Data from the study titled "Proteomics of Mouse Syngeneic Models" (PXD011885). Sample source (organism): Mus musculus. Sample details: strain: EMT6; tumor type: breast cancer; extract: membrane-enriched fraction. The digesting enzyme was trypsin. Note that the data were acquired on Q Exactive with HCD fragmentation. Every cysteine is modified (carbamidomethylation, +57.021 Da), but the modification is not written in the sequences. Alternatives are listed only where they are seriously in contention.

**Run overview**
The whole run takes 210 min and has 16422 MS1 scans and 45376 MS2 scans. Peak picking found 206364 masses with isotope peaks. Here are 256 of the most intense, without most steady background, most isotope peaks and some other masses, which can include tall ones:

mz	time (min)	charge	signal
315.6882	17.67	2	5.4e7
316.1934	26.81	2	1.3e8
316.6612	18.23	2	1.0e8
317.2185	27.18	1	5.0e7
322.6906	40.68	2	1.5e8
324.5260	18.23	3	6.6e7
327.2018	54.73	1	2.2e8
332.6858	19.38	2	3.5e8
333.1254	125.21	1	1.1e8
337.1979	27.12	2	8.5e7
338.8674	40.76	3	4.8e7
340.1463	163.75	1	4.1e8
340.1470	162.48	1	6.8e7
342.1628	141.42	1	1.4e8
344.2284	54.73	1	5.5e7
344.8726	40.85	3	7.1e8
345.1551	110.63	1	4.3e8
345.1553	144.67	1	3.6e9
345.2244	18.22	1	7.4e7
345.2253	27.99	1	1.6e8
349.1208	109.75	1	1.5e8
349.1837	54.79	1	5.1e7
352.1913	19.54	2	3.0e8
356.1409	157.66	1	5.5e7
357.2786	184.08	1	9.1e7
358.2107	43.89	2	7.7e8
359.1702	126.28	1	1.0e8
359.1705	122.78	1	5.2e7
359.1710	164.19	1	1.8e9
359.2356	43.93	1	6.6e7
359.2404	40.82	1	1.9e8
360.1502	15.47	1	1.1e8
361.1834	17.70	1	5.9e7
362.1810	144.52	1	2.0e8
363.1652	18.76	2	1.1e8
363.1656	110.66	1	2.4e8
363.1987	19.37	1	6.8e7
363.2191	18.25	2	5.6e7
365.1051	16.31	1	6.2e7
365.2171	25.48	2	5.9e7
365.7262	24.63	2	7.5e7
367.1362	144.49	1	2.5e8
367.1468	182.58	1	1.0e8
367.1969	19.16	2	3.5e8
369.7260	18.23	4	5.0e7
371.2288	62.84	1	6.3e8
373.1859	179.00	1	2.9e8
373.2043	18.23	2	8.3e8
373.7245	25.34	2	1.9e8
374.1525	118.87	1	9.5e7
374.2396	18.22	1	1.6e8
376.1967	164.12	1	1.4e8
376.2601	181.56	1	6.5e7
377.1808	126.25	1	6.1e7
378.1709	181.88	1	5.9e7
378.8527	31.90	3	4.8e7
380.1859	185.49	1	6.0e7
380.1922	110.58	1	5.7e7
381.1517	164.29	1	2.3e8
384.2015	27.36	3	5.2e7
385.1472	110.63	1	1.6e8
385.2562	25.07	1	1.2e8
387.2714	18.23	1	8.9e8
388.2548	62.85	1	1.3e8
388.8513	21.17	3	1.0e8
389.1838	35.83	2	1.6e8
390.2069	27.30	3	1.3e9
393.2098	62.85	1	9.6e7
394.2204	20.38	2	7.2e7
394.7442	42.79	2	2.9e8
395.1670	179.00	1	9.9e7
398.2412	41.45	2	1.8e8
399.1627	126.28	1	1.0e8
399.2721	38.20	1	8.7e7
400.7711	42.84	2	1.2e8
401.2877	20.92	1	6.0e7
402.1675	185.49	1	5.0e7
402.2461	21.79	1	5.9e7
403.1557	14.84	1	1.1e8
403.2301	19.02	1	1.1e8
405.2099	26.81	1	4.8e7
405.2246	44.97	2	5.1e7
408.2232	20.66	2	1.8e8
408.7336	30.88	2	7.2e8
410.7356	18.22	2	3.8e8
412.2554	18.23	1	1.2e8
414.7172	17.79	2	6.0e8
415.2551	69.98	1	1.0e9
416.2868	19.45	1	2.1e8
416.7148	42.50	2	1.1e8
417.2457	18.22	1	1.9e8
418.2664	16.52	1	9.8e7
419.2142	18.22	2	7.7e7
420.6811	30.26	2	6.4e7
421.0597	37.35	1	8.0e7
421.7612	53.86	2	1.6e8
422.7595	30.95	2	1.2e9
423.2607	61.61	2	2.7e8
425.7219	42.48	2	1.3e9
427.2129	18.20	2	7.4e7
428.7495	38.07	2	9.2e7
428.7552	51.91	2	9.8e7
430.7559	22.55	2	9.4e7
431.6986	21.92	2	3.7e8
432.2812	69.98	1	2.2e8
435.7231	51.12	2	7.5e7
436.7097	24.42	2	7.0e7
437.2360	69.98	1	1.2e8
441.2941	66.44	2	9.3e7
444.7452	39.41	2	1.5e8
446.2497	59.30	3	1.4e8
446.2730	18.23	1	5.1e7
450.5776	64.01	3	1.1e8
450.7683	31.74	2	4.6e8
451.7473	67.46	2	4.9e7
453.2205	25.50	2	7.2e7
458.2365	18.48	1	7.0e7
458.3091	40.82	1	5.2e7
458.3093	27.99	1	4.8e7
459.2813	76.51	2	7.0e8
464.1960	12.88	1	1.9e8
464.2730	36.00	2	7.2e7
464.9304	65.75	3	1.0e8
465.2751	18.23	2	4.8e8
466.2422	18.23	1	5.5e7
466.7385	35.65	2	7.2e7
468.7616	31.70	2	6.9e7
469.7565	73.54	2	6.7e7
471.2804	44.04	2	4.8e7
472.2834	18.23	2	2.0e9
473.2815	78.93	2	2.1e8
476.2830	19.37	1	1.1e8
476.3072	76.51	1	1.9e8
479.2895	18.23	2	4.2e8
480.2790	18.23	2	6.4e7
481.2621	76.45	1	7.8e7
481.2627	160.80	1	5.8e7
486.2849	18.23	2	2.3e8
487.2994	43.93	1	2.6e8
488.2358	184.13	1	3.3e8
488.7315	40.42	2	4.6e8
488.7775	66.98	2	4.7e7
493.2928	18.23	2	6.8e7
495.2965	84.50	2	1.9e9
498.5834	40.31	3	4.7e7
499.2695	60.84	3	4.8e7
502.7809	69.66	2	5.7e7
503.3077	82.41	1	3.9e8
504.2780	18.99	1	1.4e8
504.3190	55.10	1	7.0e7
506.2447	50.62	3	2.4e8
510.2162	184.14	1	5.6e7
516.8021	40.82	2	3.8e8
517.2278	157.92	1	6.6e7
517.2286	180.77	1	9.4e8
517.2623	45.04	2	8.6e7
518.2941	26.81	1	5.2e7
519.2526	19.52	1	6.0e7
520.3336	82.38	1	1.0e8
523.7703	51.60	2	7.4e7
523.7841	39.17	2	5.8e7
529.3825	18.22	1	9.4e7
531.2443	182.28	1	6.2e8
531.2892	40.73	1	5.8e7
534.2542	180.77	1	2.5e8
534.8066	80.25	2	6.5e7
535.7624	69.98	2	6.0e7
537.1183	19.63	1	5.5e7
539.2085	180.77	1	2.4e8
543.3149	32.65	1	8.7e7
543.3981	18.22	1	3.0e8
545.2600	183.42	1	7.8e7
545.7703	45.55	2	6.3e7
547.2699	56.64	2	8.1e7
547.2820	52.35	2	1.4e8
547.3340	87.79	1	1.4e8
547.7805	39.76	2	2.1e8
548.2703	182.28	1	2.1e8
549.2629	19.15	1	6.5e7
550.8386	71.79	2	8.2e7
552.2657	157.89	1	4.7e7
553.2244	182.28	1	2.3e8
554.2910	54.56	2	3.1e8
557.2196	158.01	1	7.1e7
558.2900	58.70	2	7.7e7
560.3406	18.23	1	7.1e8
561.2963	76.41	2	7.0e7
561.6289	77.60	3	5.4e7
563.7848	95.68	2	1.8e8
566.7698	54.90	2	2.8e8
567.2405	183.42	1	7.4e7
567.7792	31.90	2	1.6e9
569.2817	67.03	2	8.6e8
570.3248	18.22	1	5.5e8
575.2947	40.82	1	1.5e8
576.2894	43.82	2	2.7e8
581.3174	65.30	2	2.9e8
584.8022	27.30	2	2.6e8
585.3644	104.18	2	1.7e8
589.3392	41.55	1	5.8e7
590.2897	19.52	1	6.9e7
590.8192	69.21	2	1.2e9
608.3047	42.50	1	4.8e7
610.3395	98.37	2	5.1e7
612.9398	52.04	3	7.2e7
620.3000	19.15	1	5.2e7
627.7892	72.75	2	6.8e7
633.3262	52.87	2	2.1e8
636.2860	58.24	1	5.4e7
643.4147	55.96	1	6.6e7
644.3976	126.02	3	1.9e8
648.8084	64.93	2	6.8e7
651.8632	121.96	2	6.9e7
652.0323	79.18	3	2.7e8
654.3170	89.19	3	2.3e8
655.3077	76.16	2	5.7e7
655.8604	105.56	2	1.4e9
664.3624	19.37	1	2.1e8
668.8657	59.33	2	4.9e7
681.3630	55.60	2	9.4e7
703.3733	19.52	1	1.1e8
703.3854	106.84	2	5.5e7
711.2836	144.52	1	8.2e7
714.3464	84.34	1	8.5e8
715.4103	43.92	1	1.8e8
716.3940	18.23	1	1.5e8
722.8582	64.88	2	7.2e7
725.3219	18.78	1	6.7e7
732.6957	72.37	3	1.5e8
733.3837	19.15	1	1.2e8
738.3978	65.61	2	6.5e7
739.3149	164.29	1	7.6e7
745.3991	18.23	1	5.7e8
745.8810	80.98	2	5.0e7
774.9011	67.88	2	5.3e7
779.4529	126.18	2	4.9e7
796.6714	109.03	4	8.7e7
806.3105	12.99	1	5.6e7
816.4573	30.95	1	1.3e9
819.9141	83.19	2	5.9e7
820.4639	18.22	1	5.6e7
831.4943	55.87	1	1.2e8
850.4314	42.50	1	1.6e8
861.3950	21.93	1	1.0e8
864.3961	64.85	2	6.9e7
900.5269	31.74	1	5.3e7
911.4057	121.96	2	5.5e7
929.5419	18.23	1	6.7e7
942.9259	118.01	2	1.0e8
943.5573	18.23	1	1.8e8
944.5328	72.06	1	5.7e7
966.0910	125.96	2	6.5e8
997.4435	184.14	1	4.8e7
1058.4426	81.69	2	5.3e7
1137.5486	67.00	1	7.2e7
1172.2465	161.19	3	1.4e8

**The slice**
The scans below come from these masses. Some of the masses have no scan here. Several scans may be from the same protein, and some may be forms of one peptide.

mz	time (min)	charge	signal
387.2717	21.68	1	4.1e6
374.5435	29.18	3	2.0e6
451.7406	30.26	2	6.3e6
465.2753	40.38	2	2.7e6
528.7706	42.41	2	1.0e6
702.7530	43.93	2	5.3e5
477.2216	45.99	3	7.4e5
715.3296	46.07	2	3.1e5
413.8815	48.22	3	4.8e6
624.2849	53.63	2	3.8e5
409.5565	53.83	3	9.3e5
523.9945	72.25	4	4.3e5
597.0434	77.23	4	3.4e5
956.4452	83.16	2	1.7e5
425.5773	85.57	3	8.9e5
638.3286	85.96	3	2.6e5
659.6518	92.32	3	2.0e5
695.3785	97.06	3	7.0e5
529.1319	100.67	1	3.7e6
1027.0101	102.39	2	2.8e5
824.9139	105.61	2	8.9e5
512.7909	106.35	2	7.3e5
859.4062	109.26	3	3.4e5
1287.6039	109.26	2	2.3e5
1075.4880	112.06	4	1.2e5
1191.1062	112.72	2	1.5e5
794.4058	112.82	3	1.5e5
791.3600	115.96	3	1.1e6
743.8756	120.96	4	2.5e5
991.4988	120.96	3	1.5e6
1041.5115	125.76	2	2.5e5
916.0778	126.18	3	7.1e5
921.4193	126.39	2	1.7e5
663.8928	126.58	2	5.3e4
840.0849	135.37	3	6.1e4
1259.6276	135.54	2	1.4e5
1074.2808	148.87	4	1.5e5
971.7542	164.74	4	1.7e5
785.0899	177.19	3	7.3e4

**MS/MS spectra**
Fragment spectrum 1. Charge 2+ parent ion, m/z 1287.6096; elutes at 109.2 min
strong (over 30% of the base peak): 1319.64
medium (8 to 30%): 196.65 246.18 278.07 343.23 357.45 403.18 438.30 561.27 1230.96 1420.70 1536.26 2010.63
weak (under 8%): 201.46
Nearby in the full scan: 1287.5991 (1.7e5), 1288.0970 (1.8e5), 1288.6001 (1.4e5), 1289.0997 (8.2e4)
Fragment ions: 246.18 [y2] | 343.23 [y3] | 1319.64 [y12] | 1420.70 [y13] | 403.18 [int(SDSI)]
Leading candidate: SVSDSILECYTPAQTTSDEFPVK
Chance of being right: 60%
Could also be: anything else (40%)

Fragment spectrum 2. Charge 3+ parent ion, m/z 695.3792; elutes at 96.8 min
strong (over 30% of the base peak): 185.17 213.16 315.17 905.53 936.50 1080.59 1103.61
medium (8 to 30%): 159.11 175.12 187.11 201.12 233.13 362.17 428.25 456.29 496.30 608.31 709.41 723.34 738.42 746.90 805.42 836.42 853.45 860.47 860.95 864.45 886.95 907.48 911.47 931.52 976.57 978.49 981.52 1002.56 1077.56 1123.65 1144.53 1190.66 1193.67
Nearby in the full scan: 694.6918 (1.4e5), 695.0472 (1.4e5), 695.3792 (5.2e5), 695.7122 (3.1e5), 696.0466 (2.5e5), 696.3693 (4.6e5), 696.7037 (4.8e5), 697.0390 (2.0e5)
Fragment ions: 175.12 [y1] | 496.30 [y4] | 738.42 [y6] | 853.45 [y7] | 981.52 [y8] | 1080.59 [y9] | 1193.67 [y10] | 805.42 [y14++] | 886.95 [y15++] | 213.16 [b2] | 1103.61 [b10] | 836.42 [y7-NH3] | 185.17 [a2] | 428.25 [int(SIVQ)]
Leading candidate: VLVYNNTSIVQDEILAHR
Chance of being right: 99%

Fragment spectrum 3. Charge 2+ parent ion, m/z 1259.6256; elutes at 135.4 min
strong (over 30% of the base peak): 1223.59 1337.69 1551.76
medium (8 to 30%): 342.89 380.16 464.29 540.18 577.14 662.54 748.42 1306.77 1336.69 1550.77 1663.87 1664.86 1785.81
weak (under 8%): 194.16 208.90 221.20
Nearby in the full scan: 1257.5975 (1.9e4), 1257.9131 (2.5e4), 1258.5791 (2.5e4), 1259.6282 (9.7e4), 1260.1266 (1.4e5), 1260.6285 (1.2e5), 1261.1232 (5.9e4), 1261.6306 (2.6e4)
Fragment ions: 1223.59 [y10] | 1336.69 [y11] | 1550.77 [y13] | 1663.87 [y14]
Leading candidate: FLTDQSYIDVLPEFQDSYPIK
Chance of being right: 60%
Could also be: anything else (40%)

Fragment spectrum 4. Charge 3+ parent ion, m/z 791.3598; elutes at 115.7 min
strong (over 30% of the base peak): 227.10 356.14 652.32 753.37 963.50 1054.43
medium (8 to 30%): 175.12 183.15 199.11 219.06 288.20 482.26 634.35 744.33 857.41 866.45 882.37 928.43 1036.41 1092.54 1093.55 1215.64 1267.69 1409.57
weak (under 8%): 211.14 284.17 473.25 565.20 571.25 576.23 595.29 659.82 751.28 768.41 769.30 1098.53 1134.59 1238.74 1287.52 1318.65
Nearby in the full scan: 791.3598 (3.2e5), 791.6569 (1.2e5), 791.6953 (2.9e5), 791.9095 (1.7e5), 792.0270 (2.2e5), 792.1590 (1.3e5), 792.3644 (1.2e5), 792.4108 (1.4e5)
Fragment ions: 175.12 [y1] | 595.29 [y4] | 652.32 [y5] | 753.37 [y6] | 866.45 [y7] | 963.50 [y8] | 482.26 [y8++] | 1092.54 [y9] | 1318.65 [y11] | 659.82 [y11++] | 769.30 [b7] | 882.37 [b8] | 1054.43 [b10] | 576.23 [b11++] | 1409.57 [b13] | 473.25 [y8-H2O++] | 565.20 [b6-H2O] | 751.28 [b7-H2O] | 1036.41 [b10-H2O] | 183.15 [int(PL-CO)] | 199.11 [int(PE-CO)] | 211.14 [int(PL)] | 227.10 [int(PE)] | 356.14 [int(PEE)] | 1093.55 [y9 iso1]
Leading candidate: EGGHSDWLGDPEEPLTGFSWR
Chance of being right: 99%

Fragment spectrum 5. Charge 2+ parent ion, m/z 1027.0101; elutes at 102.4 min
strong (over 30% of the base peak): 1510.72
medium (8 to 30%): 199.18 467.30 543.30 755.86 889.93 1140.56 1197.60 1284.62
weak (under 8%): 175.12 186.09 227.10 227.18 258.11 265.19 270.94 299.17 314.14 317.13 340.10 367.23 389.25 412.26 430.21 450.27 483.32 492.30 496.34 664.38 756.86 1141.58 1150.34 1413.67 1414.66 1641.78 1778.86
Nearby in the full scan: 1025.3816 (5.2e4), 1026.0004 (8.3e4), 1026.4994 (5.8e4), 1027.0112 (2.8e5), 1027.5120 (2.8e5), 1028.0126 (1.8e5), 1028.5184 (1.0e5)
Fragment ions: 175.12 [y1] | 389.25 [y3] | 664.38 [y5] | 1140.56 [y9] | 1284.62 [y11] | 1413.67 [y12] | 1510.72 [y13] | 755.86 [y13++] | 227.18 [b2] | 412.26 [b4] | 543.30 [b5] | 199.18 [a2] | 186.09 [int(AN)] | 227.10 [int(PE)] | 299.17 [int(IAN)] | 314.14 [int(PES)] | 317.13 [int(ANM)] | 430.21 [int(IANM)]
Leading candidate: LIANMPESGPSYEFQLTR
Chance of being right: 99%

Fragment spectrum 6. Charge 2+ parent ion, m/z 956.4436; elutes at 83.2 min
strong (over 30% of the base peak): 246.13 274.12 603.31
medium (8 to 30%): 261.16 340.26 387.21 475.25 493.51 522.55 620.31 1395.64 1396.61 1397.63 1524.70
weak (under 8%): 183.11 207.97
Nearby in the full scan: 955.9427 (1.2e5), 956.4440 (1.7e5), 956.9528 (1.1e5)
Fragment ions: 261.16 [y2] | 475.25 [y4] | 603.31 [y5] | 1395.64 [y12] | 274.12 [b2] | 387.21 [b3] | 246.13 [a2]
Leading candidate: CILEGNNCTFVQDVNK isolated at M+1
Chance of being right: 90%

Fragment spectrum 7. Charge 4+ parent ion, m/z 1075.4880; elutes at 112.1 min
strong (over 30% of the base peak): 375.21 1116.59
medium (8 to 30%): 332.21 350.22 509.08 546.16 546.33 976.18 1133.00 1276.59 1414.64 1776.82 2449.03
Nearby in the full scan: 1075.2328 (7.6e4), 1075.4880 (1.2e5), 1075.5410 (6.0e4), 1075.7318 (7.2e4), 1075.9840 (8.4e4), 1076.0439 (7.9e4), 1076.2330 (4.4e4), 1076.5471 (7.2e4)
Fragment ions: 546.33 [y6] | 1116.59 [y11] | 1276.59 [y12] | 350.22 [b3] | 1133.00 [b20++] | 332.21 [b3-H2O]
Leading candidate: HVLPPDNSADIQSEVHCMFSPEEESGQCPDCVVSALGAK isolated at M+2
Chance of being right: 60%
Could also be: anything else (40%)

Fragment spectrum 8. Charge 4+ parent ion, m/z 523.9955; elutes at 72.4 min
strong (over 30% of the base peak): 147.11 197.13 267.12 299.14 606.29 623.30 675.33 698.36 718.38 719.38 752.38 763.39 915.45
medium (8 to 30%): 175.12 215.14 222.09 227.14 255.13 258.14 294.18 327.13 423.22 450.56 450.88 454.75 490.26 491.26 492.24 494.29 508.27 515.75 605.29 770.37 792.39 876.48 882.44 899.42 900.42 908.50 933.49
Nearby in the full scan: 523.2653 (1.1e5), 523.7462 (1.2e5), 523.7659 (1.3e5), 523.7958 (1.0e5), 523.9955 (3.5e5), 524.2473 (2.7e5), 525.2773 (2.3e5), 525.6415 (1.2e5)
Fragment ions: 147.11 [y1] | 698.36 [y5] | 908.50 [y7] | 454.75 [y7++] | 675.33 [y11++] | 450.56 [y11+++] | 215.14 [a2]
Leading candidate: ELEGWEPDDNPIEEHRK
Chance of being right: 90%

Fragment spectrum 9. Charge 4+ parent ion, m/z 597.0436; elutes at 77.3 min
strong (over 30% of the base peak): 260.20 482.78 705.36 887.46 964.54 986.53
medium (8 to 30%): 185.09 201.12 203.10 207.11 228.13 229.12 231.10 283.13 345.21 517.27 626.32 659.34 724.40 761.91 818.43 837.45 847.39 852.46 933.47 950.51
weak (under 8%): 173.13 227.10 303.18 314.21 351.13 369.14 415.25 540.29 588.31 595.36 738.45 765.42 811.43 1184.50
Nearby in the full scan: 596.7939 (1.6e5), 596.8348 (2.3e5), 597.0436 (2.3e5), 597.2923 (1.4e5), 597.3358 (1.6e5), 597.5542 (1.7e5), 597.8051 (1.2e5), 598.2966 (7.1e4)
Fragment ions: 345.21 [y3] | 595.36 [y5] | 724.40 [y6] | 887.46 [y7] | 986.53 [y8] | 231.10 [b2] | 705.36 [y12-NH3++] | 1184.50 [b10-H2O] | 203.10 [a2]
Leading candidate: ETSSFSYREDPVVYEIHPTK isolated at M+1
Chance of being right: 90%

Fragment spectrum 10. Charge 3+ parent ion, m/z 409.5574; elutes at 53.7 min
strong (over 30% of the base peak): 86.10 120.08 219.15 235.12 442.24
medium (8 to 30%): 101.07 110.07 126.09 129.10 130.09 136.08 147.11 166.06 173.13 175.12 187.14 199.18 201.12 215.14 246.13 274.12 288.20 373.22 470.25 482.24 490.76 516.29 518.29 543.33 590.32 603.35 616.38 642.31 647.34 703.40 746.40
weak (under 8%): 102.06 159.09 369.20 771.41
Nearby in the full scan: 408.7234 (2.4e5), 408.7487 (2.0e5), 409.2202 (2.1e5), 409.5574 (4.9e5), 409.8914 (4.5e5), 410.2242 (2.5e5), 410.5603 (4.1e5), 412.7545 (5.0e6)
Fragment ions: 147.11 [y1] | 518.29 [y5] | 647.34 [y6] | 746.40 [y7] | 442.24 [y8++] | 490.76 [y9++] | 129.10 [y1-H2O] | 130.09 [y1-NH3] | 219.15 [a2] | 102.06 [immonium E] | 110.07 [immonium H] | 120.08 [immonium F]
Leading candidate: VFPHVEVGTNK
Chance of being right: 99%

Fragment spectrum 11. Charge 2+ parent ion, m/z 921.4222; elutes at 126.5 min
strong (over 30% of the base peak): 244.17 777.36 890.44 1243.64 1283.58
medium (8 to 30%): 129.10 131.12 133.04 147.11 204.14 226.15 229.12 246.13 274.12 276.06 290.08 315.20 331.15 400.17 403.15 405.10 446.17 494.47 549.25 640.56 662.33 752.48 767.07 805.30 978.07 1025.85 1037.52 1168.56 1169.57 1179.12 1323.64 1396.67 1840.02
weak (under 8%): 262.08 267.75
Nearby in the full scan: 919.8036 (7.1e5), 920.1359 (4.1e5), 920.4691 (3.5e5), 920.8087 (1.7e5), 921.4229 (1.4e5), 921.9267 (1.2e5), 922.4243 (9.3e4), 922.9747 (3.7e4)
Fragment ions: 147.11 [y1] | 204.14 [y2] | 549.25 [y5] | 662.33 [y6] | 777.36 [y7] | 890.44 [y8] | 1037.52 [y9] | 1168.56 [y10] | 1283.58 [y11] | 1396.67 [y12] | 331.15 [b3] | 446.17 [b4] | 129.10 [y1-H2O] | 403.15 [int(DETG)] | 133.04 [immonium C(cam)]
Leading candidate: LGCDLDMFLDLDETGK
Chance of being right: 99%

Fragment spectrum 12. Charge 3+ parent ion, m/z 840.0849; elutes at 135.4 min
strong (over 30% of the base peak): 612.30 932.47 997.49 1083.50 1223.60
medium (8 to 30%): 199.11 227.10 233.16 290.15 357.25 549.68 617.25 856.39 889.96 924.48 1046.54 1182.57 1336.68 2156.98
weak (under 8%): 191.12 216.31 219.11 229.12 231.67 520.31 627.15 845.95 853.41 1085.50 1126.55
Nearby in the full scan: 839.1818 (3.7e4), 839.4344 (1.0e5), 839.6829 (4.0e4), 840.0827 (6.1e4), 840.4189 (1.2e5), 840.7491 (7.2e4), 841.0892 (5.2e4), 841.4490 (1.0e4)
Fragment ions: 357.25 [y3] | 520.31 [y4] | 997.49 [y8] | 1126.55 [y9] | 1223.60 [y10] | 612.30 [y10++] | 1336.68 [y11] | 1083.50 [b9] | 1182.57 [b10] | 233.16 [a2] | 199.11 [int(PE-CO)] | 227.10 [int(PE)] | 229.12 [int(ID)]
Leading candidate: FLTDQSYIDVLPEFQDSYPIK
Chance of being right: 90%

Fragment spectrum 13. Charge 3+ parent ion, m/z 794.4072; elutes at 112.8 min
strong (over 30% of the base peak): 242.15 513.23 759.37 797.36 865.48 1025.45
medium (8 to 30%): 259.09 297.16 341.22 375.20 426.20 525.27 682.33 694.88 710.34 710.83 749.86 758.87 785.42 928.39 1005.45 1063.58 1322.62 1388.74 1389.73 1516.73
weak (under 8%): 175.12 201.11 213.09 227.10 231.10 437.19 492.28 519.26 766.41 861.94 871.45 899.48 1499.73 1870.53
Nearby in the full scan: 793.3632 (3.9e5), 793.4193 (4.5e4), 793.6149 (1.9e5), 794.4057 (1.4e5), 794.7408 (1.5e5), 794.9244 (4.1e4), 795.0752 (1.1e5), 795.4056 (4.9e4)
Fragment ions: 175.12 [y1] | 519.26 [y4] | 682.33 [y5] | 797.36 [y6] | 928.39 [y7] | 1025.45 [y8] | 513.23 [y8++] | 1322.62 [y11] | 710.34 [y12++] | 1516.73 [y13] | 758.87 [y13++] | 242.15 [b3] | 341.22 [b4] | 766.41 [b8] | 865.48 [b9] | 749.86 [y13-H2O++] | 297.16 [int(PAQ)] | 426.20 [int(PAQE)] | 492.28 [int(PPPTV)] | 525.27 [int(PAQEV)] | 759.37 [y13++ iso1]
Leading candidate: GAIVPAQEVPPPTVPMDYSWAR
Chance of being right: 99%

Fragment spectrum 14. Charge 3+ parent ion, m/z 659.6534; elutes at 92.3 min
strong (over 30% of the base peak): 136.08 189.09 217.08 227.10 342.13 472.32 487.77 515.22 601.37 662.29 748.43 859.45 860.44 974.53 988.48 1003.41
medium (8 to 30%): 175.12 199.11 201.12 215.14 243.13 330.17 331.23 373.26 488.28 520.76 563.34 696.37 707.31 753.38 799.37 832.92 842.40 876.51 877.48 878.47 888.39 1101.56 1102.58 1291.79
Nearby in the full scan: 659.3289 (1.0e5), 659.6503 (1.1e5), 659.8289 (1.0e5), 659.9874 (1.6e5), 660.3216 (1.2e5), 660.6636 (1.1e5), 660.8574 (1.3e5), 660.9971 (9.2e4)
Fragment ions: 175.12 [y1] | 373.26 [y3] | 472.32 [y4] | 601.37 [y5] | 748.43 [y6] | 877.48 [y7] | 974.53 [y8] | 487.77 [y8++] | 515.22 [b4] | 662.29 [b5] | 888.39 [b7] | 1003.41 [b8] | 199.11 [int(PE-CO)] | 227.10 [int(PE)] | 342.13 [int(PED)]
Leading candidate: ERNDFPEDPEFEVVVR
Chance of being right: 99%

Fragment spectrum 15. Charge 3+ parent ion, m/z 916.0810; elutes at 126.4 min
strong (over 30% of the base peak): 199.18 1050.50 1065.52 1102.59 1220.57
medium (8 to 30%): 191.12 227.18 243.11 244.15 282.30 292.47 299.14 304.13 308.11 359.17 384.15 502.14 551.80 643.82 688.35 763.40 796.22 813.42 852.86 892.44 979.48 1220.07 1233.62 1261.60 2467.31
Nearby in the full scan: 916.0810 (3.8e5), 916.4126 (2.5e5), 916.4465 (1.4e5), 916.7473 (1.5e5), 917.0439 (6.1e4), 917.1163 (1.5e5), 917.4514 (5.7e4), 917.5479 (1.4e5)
Fragment ions: 763.40 [y6] | 892.44 [y7] | 1102.59 [y9] | 551.80 [y9++] | 1233.62 [y10] | 1220.07 [y21++] | 308.11 [b2] | 1220.57 [y21++ iso1]
Leading candidate: FCSVDSGLHSYMEMPLECILTEK
Chance of being right: 60%
Could also be: anything else (40%)

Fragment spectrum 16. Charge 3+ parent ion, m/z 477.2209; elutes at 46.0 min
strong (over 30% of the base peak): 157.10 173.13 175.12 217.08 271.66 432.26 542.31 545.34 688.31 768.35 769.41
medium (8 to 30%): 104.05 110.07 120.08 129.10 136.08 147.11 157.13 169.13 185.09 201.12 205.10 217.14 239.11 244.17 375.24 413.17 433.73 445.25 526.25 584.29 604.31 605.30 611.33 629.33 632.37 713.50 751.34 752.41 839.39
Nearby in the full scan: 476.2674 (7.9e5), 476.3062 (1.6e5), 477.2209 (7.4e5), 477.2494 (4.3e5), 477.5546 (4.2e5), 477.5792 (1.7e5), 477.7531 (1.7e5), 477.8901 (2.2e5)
Fragment ions: 175.12 [y1] | 375.24 [y3] | 432.26 [y4] | 545.34 [y5] | 632.37 [y6] | 584.29 [y10-H2O++] | 217.08 [a2] | 110.07 [immonium H]
Leading candidate: DEQHQCSLGSLR
Chance of being right: 90%

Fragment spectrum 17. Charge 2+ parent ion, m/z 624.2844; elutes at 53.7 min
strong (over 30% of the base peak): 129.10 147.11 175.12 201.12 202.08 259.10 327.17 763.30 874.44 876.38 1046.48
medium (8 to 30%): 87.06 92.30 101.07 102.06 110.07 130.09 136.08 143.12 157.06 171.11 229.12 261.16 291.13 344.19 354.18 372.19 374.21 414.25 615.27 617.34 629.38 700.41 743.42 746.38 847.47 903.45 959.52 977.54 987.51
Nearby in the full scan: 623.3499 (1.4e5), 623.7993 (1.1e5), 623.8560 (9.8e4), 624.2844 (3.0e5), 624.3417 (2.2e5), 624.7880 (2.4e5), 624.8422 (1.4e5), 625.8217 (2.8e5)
Fragment ions: 175.12 [y1] | 374.21 [y3] | 1046.48 [y10] | 202.08 [b2] | 259.10 [b3] | 87.06 [a1] | 615.27 [prec-H2O++] | 101.07 [immonium Q] | 102.06 [immonium E]
Leading candidate: NSGSAAEQEQAR
Chance of being right: 90%

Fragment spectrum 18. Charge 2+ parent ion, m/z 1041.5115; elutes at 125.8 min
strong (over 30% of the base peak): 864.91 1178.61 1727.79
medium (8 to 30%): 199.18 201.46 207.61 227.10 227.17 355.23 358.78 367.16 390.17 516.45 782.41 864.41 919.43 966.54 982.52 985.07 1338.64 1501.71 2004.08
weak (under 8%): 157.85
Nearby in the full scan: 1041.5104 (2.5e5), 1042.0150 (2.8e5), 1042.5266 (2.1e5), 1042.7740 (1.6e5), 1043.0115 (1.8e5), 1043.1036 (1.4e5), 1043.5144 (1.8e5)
Fragment ions: 782.41 [y6] | 966.54 [y8] | 1178.61 [y10] | 1338.64 [y11] | 1501.71 [y12] | 1727.79 [y14] | 864.41 [y14++] | 227.17 [b2] | 355.23 [b3] | 919.43 [y15-H2O++] | 199.18 [a2] | 227.10 [int(PE)] | 390.17 [int(PEY)] | 864.91 [y14++ iso1]
Leading candidate: LLQPEYCPDALYEVMLK
Chance of being right: 90%

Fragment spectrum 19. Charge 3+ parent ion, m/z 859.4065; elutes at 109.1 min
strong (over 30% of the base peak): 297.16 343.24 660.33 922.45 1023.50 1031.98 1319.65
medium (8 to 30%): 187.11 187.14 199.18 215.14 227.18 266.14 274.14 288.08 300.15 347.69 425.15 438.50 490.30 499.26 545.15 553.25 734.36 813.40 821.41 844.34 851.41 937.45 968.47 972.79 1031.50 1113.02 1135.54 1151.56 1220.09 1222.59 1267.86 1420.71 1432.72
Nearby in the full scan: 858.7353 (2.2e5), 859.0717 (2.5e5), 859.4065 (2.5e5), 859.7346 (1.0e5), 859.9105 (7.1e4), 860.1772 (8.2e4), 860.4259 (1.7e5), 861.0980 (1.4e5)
Fragment ions: 343.24 [y3] | 490.30 [y4] | 734.36 [y6] | 821.41 [y7] | 922.45 [y8] | 1023.50 [y9] | 1151.56 [y10] | 1222.59 [y11] | 1319.65 [y12] | 660.33 [y12++] | 1420.71 [y13] | 187.11 [b2] | 274.14 [b3] | 813.40 [b8-H2O] | 199.18 [int(IL-CO)] | 227.18 [int(IL)] | 297.16 [int(PAQ)] | 425.15 [int(CYT)]
Leading candidate: SVSDSILECYTPAQTTSDEFPVK isolated at M+2
Chance of being right: 99%

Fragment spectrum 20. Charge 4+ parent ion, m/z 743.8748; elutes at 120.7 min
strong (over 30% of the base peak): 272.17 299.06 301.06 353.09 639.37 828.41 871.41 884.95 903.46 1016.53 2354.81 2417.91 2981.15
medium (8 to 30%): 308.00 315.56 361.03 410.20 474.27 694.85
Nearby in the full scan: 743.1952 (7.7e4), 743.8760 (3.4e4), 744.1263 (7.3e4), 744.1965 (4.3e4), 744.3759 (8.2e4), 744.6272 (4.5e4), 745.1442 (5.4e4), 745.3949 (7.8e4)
Fragment ions: 903.46 [y9] | 828.41 [y16++] | 884.95 [y17++] | 871.41 [b10] | 410.20 [b5-H2O]
Leading candidate: ELGGAIDSGAAYVLEQASSHIGNSTQAAVR
Chance of being right: 60%
Could also be: anything else (40%)

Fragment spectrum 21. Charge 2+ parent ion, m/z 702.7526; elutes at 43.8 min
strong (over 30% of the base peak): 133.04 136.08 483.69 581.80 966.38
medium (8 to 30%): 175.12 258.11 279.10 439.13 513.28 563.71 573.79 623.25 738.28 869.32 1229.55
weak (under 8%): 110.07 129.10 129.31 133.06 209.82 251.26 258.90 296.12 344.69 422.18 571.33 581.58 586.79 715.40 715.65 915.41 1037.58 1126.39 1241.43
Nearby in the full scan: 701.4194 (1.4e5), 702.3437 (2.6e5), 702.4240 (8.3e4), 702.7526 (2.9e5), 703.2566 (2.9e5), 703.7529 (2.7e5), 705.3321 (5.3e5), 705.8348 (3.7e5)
Fragment ions: 175.12 [y1] | 422.18 [y3] | 623.25 [y5] | 738.28 [y6] | 869.32 [y7] | 966.38 [y8] | 483.69 [y8++] | 1126.39 [y9] | 563.71 [y9++] | 1241.43 [y10] | 279.10 [b2] | 439.13 [b3] | 133.04 [immonium C(cam)] | 136.08 [immonium Y]
Leading candidate: YDCPMDNSSCR
Chance of being right: 99%

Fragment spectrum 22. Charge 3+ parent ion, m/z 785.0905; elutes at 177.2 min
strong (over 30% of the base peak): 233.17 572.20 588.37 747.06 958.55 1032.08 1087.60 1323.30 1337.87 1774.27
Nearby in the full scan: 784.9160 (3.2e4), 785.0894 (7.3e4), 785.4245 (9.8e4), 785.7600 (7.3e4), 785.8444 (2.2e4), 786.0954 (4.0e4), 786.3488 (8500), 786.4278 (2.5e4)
Fragment ions: 588.37 [y5] | 958.55 [y8] | 1087.60 [y9] | 233.17 [a2]
Leading candidate: LFELLSYAESIEEQLNTLLK
Chance of being right: 60%
Could also be: anything else (40%)

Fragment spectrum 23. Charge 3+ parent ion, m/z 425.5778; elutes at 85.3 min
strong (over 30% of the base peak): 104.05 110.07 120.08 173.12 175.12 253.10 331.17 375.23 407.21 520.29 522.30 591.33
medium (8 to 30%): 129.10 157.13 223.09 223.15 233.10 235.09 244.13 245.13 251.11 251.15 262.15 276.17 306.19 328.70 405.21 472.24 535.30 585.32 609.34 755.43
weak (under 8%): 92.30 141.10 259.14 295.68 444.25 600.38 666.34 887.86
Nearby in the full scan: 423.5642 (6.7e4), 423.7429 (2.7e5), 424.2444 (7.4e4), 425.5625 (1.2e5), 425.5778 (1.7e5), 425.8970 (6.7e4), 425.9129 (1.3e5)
Fragment ions: 175.12 [y1] | 276.17 [y2] | 407.21 [y3] | 520.29 [y4] | 591.33 [y5] | 472.24 [b4] | 585.32 [b5] | 755.43 [b7] | 259.14 [y2-NH3] | 444.25 [a4] | 233.10 [int(MT)] | 244.13 [int(DK)] | 104.05 [immonium M]
Leading candidate: LDKDIVALMTR
Chance of being right: 99%
Probable co-eluting peptide: GLHLNMSFISR/3 at m/z 425.56, with 262.15 [y2] | 375.23 [y3] | 522.30 [y4] | 535.30 [b5] | 609.34 [y5] | 666.34 [b6]

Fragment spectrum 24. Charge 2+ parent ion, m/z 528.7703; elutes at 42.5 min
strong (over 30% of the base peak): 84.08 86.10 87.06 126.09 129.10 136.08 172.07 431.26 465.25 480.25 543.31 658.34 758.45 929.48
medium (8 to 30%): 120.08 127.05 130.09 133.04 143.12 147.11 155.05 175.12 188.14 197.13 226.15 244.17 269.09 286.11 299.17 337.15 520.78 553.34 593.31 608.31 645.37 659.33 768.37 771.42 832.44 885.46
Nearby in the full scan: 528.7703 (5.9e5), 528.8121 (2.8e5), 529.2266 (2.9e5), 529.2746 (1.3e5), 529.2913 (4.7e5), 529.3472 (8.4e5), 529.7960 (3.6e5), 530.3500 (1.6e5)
Fragment ions: 147.11 [y1] | 543.31 [y5] | 658.34 [y6] | 771.42 [y7] | 885.46 [y8] | 172.07 [b2] | 286.11 [b3] | 129.10 [y1-H2O] | 130.09 [y1-NH3] | 155.05 [b2-NH3] | 269.09 [b3-NH3] | 84.08 [immonium K-NH3] | 86.10 [immonium L/I] | 87.06 [immonium N]
Leading candidate: GNNIDPEAVK
Chance of being right: 99%

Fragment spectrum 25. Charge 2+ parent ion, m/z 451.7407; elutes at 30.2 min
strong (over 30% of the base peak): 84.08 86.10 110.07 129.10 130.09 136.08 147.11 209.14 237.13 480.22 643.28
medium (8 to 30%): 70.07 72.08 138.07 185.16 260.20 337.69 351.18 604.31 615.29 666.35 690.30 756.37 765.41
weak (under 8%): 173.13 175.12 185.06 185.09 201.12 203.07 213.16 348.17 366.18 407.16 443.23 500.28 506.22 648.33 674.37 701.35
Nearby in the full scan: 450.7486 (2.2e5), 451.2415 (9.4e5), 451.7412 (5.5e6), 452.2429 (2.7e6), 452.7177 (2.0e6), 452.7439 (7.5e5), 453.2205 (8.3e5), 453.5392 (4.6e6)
Fragment ions: 147.11 [y1] | 260.20 [y2] | 666.35 [y5] | 765.41 [y6] | 237.13 [b2] | 366.18 [b3] | 480.22 [b4] | 643.28 [b5] | 756.37 [b6] | 129.10 [y1-H2O] | 130.09 [y1-NH3] | 648.33 [y5-H2O] | 348.17 [b3-H2O] | 209.14 [a2] | 615.29 [a5] | 443.23 [prec-NH3++] | 407.16 [int(ENY)] | 506.22 [int(VENY)] | 72.08 [immonium V] | 84.08 [immonium K-NH3] | 86.10 [immonium L/I] | 110.07 [immonium H] | 136.08 [immonium Y]
Leading candidate: HVENYLK
Chance of being right: 99%

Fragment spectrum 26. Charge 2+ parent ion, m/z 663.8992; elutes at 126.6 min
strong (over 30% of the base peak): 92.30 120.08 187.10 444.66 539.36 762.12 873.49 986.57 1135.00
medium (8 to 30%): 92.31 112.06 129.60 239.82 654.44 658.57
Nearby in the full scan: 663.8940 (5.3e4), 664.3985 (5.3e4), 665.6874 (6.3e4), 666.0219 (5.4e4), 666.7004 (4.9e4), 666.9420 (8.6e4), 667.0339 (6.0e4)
Fragment ions: 873.49 [y7] | 986.57 [y8]
Leading candidate: GPKGLEELVKQK isolated at M+1
Chance of being right: 55%
Could also be: anything else (45%)

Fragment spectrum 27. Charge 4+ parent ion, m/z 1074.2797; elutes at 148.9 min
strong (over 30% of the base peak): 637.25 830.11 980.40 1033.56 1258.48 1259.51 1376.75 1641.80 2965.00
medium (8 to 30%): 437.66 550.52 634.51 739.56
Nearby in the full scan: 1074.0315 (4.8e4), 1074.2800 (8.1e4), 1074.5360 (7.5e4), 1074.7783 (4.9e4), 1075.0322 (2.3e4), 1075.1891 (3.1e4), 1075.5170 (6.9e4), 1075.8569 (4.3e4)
Fragment ions: 637.25 [y5] | 980.40 [y8] | 1258.48 [y10] | 1033.56 [b18++]
Leading candidate: TQLEHILLRPDTYIGSVEPLTQLMWVYDEDVGMNCR isolated at M+2
Chance of being right: 60%
Could also be: anything else (40%)

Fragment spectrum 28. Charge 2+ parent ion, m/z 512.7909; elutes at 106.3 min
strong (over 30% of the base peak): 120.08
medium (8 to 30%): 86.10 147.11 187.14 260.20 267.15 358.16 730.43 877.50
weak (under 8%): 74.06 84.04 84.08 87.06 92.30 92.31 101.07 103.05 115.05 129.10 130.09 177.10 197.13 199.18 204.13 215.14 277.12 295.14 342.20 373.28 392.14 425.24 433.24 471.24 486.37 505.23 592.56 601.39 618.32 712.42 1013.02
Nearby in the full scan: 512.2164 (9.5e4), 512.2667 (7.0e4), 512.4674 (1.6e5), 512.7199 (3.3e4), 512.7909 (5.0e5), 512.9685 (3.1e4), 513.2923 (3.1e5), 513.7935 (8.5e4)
Fragment ions: 147.11 [y1] | 260.20 [y2] | 373.28 [y3] | 486.37 [y4] | 601.39 [y5] | 730.43 [y6] | 877.50 [y7] | 295.14 [b2] | 129.10 [y1-H2O] | 130.09 [y1-NH3] | 712.42 [y6-H2O] | 267.15 [a2] | 277.12 [int(FE)] | 342.20 [int(DLI)] | 358.16 [int(EDL)] | 392.14 [int(FED)] | 471.24 [int(EDLI)] | 505.23 [int(FEDL)] | 84.04 [immonium E-H2O] | 84.08 [immonium K-NH3] | 86.10 [immonium L/I] | 120.08 [immonium F]
Leading candidate: FFEDLILK
Chance of being right: 99%

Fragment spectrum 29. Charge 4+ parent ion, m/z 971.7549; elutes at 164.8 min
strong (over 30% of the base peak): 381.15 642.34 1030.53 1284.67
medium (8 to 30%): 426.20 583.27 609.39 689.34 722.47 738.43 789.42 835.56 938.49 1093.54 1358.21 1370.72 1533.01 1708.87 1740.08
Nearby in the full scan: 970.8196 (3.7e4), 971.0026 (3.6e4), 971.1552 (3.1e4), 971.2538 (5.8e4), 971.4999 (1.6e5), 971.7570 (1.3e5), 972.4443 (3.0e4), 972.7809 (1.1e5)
Fragment ions: 689.34 [y6] | 1030.53 [y9] | 642.34 [y12++] | 1370.72 [y13] | 609.39 [b6] | 722.47 [b7] | 835.56 [b8] | 583.27 [int(PVEGEA)]
Leading candidate: LLPAITLLEPVEGEAAEELSQCFSPGVIEVEEVQGK isolated at M+3
Chance of being right: 60%
Could also be: anything else (40%)

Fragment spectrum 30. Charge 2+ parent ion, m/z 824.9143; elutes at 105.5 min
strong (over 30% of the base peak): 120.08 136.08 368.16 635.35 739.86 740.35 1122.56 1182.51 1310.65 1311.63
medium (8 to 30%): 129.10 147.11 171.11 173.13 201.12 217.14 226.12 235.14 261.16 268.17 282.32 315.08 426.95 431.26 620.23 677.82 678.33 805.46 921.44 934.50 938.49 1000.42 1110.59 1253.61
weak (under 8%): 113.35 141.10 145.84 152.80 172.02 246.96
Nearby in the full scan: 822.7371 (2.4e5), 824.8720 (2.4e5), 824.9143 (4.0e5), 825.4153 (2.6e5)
Fragment ions: 147.11 [y1] | 261.16 [y2] | 431.26 [y4] | 635.35 [y6] | 805.46 [y8] | 934.50 [y9] | 1122.56 [y11] | 1253.61 [y12] | 1310.65 [y13] | 739.86 [y15++] | 171.11 [b2] | 268.17 [b3] | 129.10 [y1-H2O] | 226.12 [int(GPA)] | 120.08 [immonium F]
Leading candidate: LGPAGMGMEGIGFGINK
Chance of being right: 99%

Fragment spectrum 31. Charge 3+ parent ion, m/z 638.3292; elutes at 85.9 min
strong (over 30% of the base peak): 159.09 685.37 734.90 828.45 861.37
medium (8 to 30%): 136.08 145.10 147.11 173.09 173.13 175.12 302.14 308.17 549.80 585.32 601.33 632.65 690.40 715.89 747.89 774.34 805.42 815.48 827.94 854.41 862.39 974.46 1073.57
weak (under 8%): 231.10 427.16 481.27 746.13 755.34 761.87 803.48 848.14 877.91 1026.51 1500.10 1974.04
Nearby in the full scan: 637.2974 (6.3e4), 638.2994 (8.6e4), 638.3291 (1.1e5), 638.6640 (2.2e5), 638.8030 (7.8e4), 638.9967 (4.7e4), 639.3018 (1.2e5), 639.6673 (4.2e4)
Fragment ions: 175.12 [y1] | 805.42 [y7] | 481.27 [y8++] | 549.80 [y9++] | 585.32 [y10++] | 685.37 [y12++] | 734.90 [y13++] | 827.94 [y14++] | 427.16 [b3-H2O] | 231.10 [a2] | 632.65 [prec-NH3+++] | 159.09 [immonium W] | 828.45 [y14++ iso1]
Leading candidate: EEWVSLAHRPFLDASR
Chance of being right: 99%

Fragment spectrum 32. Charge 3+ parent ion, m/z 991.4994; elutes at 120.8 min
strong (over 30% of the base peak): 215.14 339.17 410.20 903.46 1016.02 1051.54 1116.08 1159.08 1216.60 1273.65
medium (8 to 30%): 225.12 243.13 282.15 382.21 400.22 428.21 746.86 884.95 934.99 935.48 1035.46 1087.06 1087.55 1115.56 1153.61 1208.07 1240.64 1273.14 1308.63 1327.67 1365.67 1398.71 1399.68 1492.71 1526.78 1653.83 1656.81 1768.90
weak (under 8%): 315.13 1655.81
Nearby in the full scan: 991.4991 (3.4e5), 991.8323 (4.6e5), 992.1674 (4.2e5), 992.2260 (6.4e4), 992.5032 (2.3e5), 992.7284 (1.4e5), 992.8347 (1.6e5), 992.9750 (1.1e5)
Fragment ions: 903.46 [y9] | 1153.61 [y11] | 1240.64 [y12] | 1327.67 [y13] | 1398.71 [y14] | 1526.78 [y15] | 1655.81 [y16] | 1768.90 [y17] | 884.95 [y17++] | 1016.02 [y19++] | 1051.54 [y20++] | 1087.06 [y21++] | 1115.56 [y22++] | 1159.08 [y23++] | 1216.60 [y24++] | 1273.14 [y25++] | 1365.67 [y28++] | 243.13 [b2] | 428.21 [b5] | 1399.68 [b29++] | 1208.07 [y24-NH3++] | 225.12 [b2-H2O] | 282.15 [b3-H2O] | 339.17 [b4-H2O] | 410.20 [b5-H2O] | 215.14 [a2] | 400.22 [a5] | 1273.65 [y25++ iso1]
Leading candidate: ELGGAIDSGAAYVLEQASSHIGNSTQAAVR
Chance of being right: 99%

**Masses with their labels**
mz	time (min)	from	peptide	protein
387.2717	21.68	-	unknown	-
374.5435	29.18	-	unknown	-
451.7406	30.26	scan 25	HVENYLK	Dhcr24
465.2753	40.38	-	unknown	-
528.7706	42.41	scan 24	GNNIDPEAVK	Met
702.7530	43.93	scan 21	YDCPMDNSSCR	Pi4k2a
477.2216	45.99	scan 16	DEQHQCSLGSLR	Esyt2
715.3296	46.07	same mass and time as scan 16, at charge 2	DEQHQCSLGSLR	Esyt2
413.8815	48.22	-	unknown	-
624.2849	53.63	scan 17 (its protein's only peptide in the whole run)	NSGSAAEQEQAR	Cnnm1 (rests on one peptide)
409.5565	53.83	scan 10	VFPHVEVGTNK	Atad2
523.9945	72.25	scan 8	ELEGWEPDDNPIEEHRK	Birc5
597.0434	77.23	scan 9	ETSSFSYREDPVVYEIHPTK isolated at M+1	Met
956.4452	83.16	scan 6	CILEGNNCTFVQDVNK isolated at M+1	Mtpap
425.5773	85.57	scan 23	LDKDIVALMTR	Top2b
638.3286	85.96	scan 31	EEWVSLAHRPFLDASR	Alg9
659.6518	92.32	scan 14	ERNDFPEDPEFEVVVR	Pi4k2a
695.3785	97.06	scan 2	VLVYNNTSIVQDEILAHR	Polr1c
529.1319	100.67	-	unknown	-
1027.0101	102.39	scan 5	LIANMPESGPSYEFQLTR	Ero1a
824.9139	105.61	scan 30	LGPAGMGMEGIGFGINK	Hnrnpm
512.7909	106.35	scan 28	FFEDLILK	Atad2
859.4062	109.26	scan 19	SVSDSILECYTPAQTTSDEFPVK isolated at M+2	Met
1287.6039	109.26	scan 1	SVSDSILECYTPAQTTSDEFPVK (uncertain)	Met, if the peptide is right
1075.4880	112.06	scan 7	HVLPPDNSADIQSEVHCMFSPEEESGQCPDCVVSALGAK isolated at M+2 (uncertain)	Met, if the peptide is right
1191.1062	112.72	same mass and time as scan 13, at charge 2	GAIVPAQEVPPPTVPMDYSWAR	Acly
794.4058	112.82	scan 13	GAIVPAQEVPPPTVPMDYSWAR	Acly
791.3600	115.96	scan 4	EGGHSDWLGDPEEPLTGFSWR	Atl3
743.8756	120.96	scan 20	ELGGAIDSGAAYVLEQASSHIGNSTQAAVR (uncertain)	Atl3, if the peptide is right
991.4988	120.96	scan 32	ELGGAIDSGAAYVLEQASSHIGNSTQAAVR	Atl3
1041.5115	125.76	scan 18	LLQPEYCPDALYEVMLK	Met
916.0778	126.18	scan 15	FCSVDSGLHSYMEMPLECILTEK (uncertain)	Met, if the peptide is right
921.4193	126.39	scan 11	LGCDLDMFLDLDETGK	Mtpap
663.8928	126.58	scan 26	GPKGLEELVKQK isolated at M+1 (uncertain)	Flnb, if the peptide is right
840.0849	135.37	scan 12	FLTDQSYIDVLPEFQDSYPIK	a variant or close relative of Met
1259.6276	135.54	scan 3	FLTDQSYIDVLPEFQDSYPIK (uncertain)	a variant or close relative of Met, if the peptide is right
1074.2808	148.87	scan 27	TQLEHILLRPDTYIGSVEPLTQLMWVYDEDVGMNCR isolated at M+2 (uncertain)	Top2b, if the peptide is right
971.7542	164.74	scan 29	LLPAITLLEPVEGEAAEELSQCFSPGVIEVEEVQGK isolated at M+3 (uncertain)	Polr1c, if the peptide is right
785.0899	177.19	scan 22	LFELLSYAESIEEQLNTLLK (uncertain)	Mtpap, if the peptide is right

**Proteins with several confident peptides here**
- Scans 4 and 32: 2 peptides of Atlastin-3 (Atl3, Q91YH5). These scans cover residues 89-109 and 498-527 of its 541 residues. Scan 20 may belong here too.
- Scans 6 and 11: 2 peptides of Poly(A) RNA polymerase, mitochondrial (Mtpap, Q9D0D3). These scans cover residues 243-258 and 415-430 of its 585 residues. Scan 22 may belong here too.
- Scans 9, 12, 18, 19 and 24: 5 peptides of Hepatocyte growth factor receptor (Met, P16056) or of its close relatives. Scans 1, 3, 7 and 15 may belong here too.
- Scans 10 and 28: 2 peptides of ATPase family AAA domain-containing protein 2 (Atad2, Q8CDM1). These scans cover residues 378-388 and 581-588 of its 1040 residues.
- Scans 14 and 21: 2 peptides of Phosphatidylinositol 4-kinase type 2-alpha (Pi4k2a, Q2TBE6). These scans cover residues 100-115 and 318-328 of its 479 residues.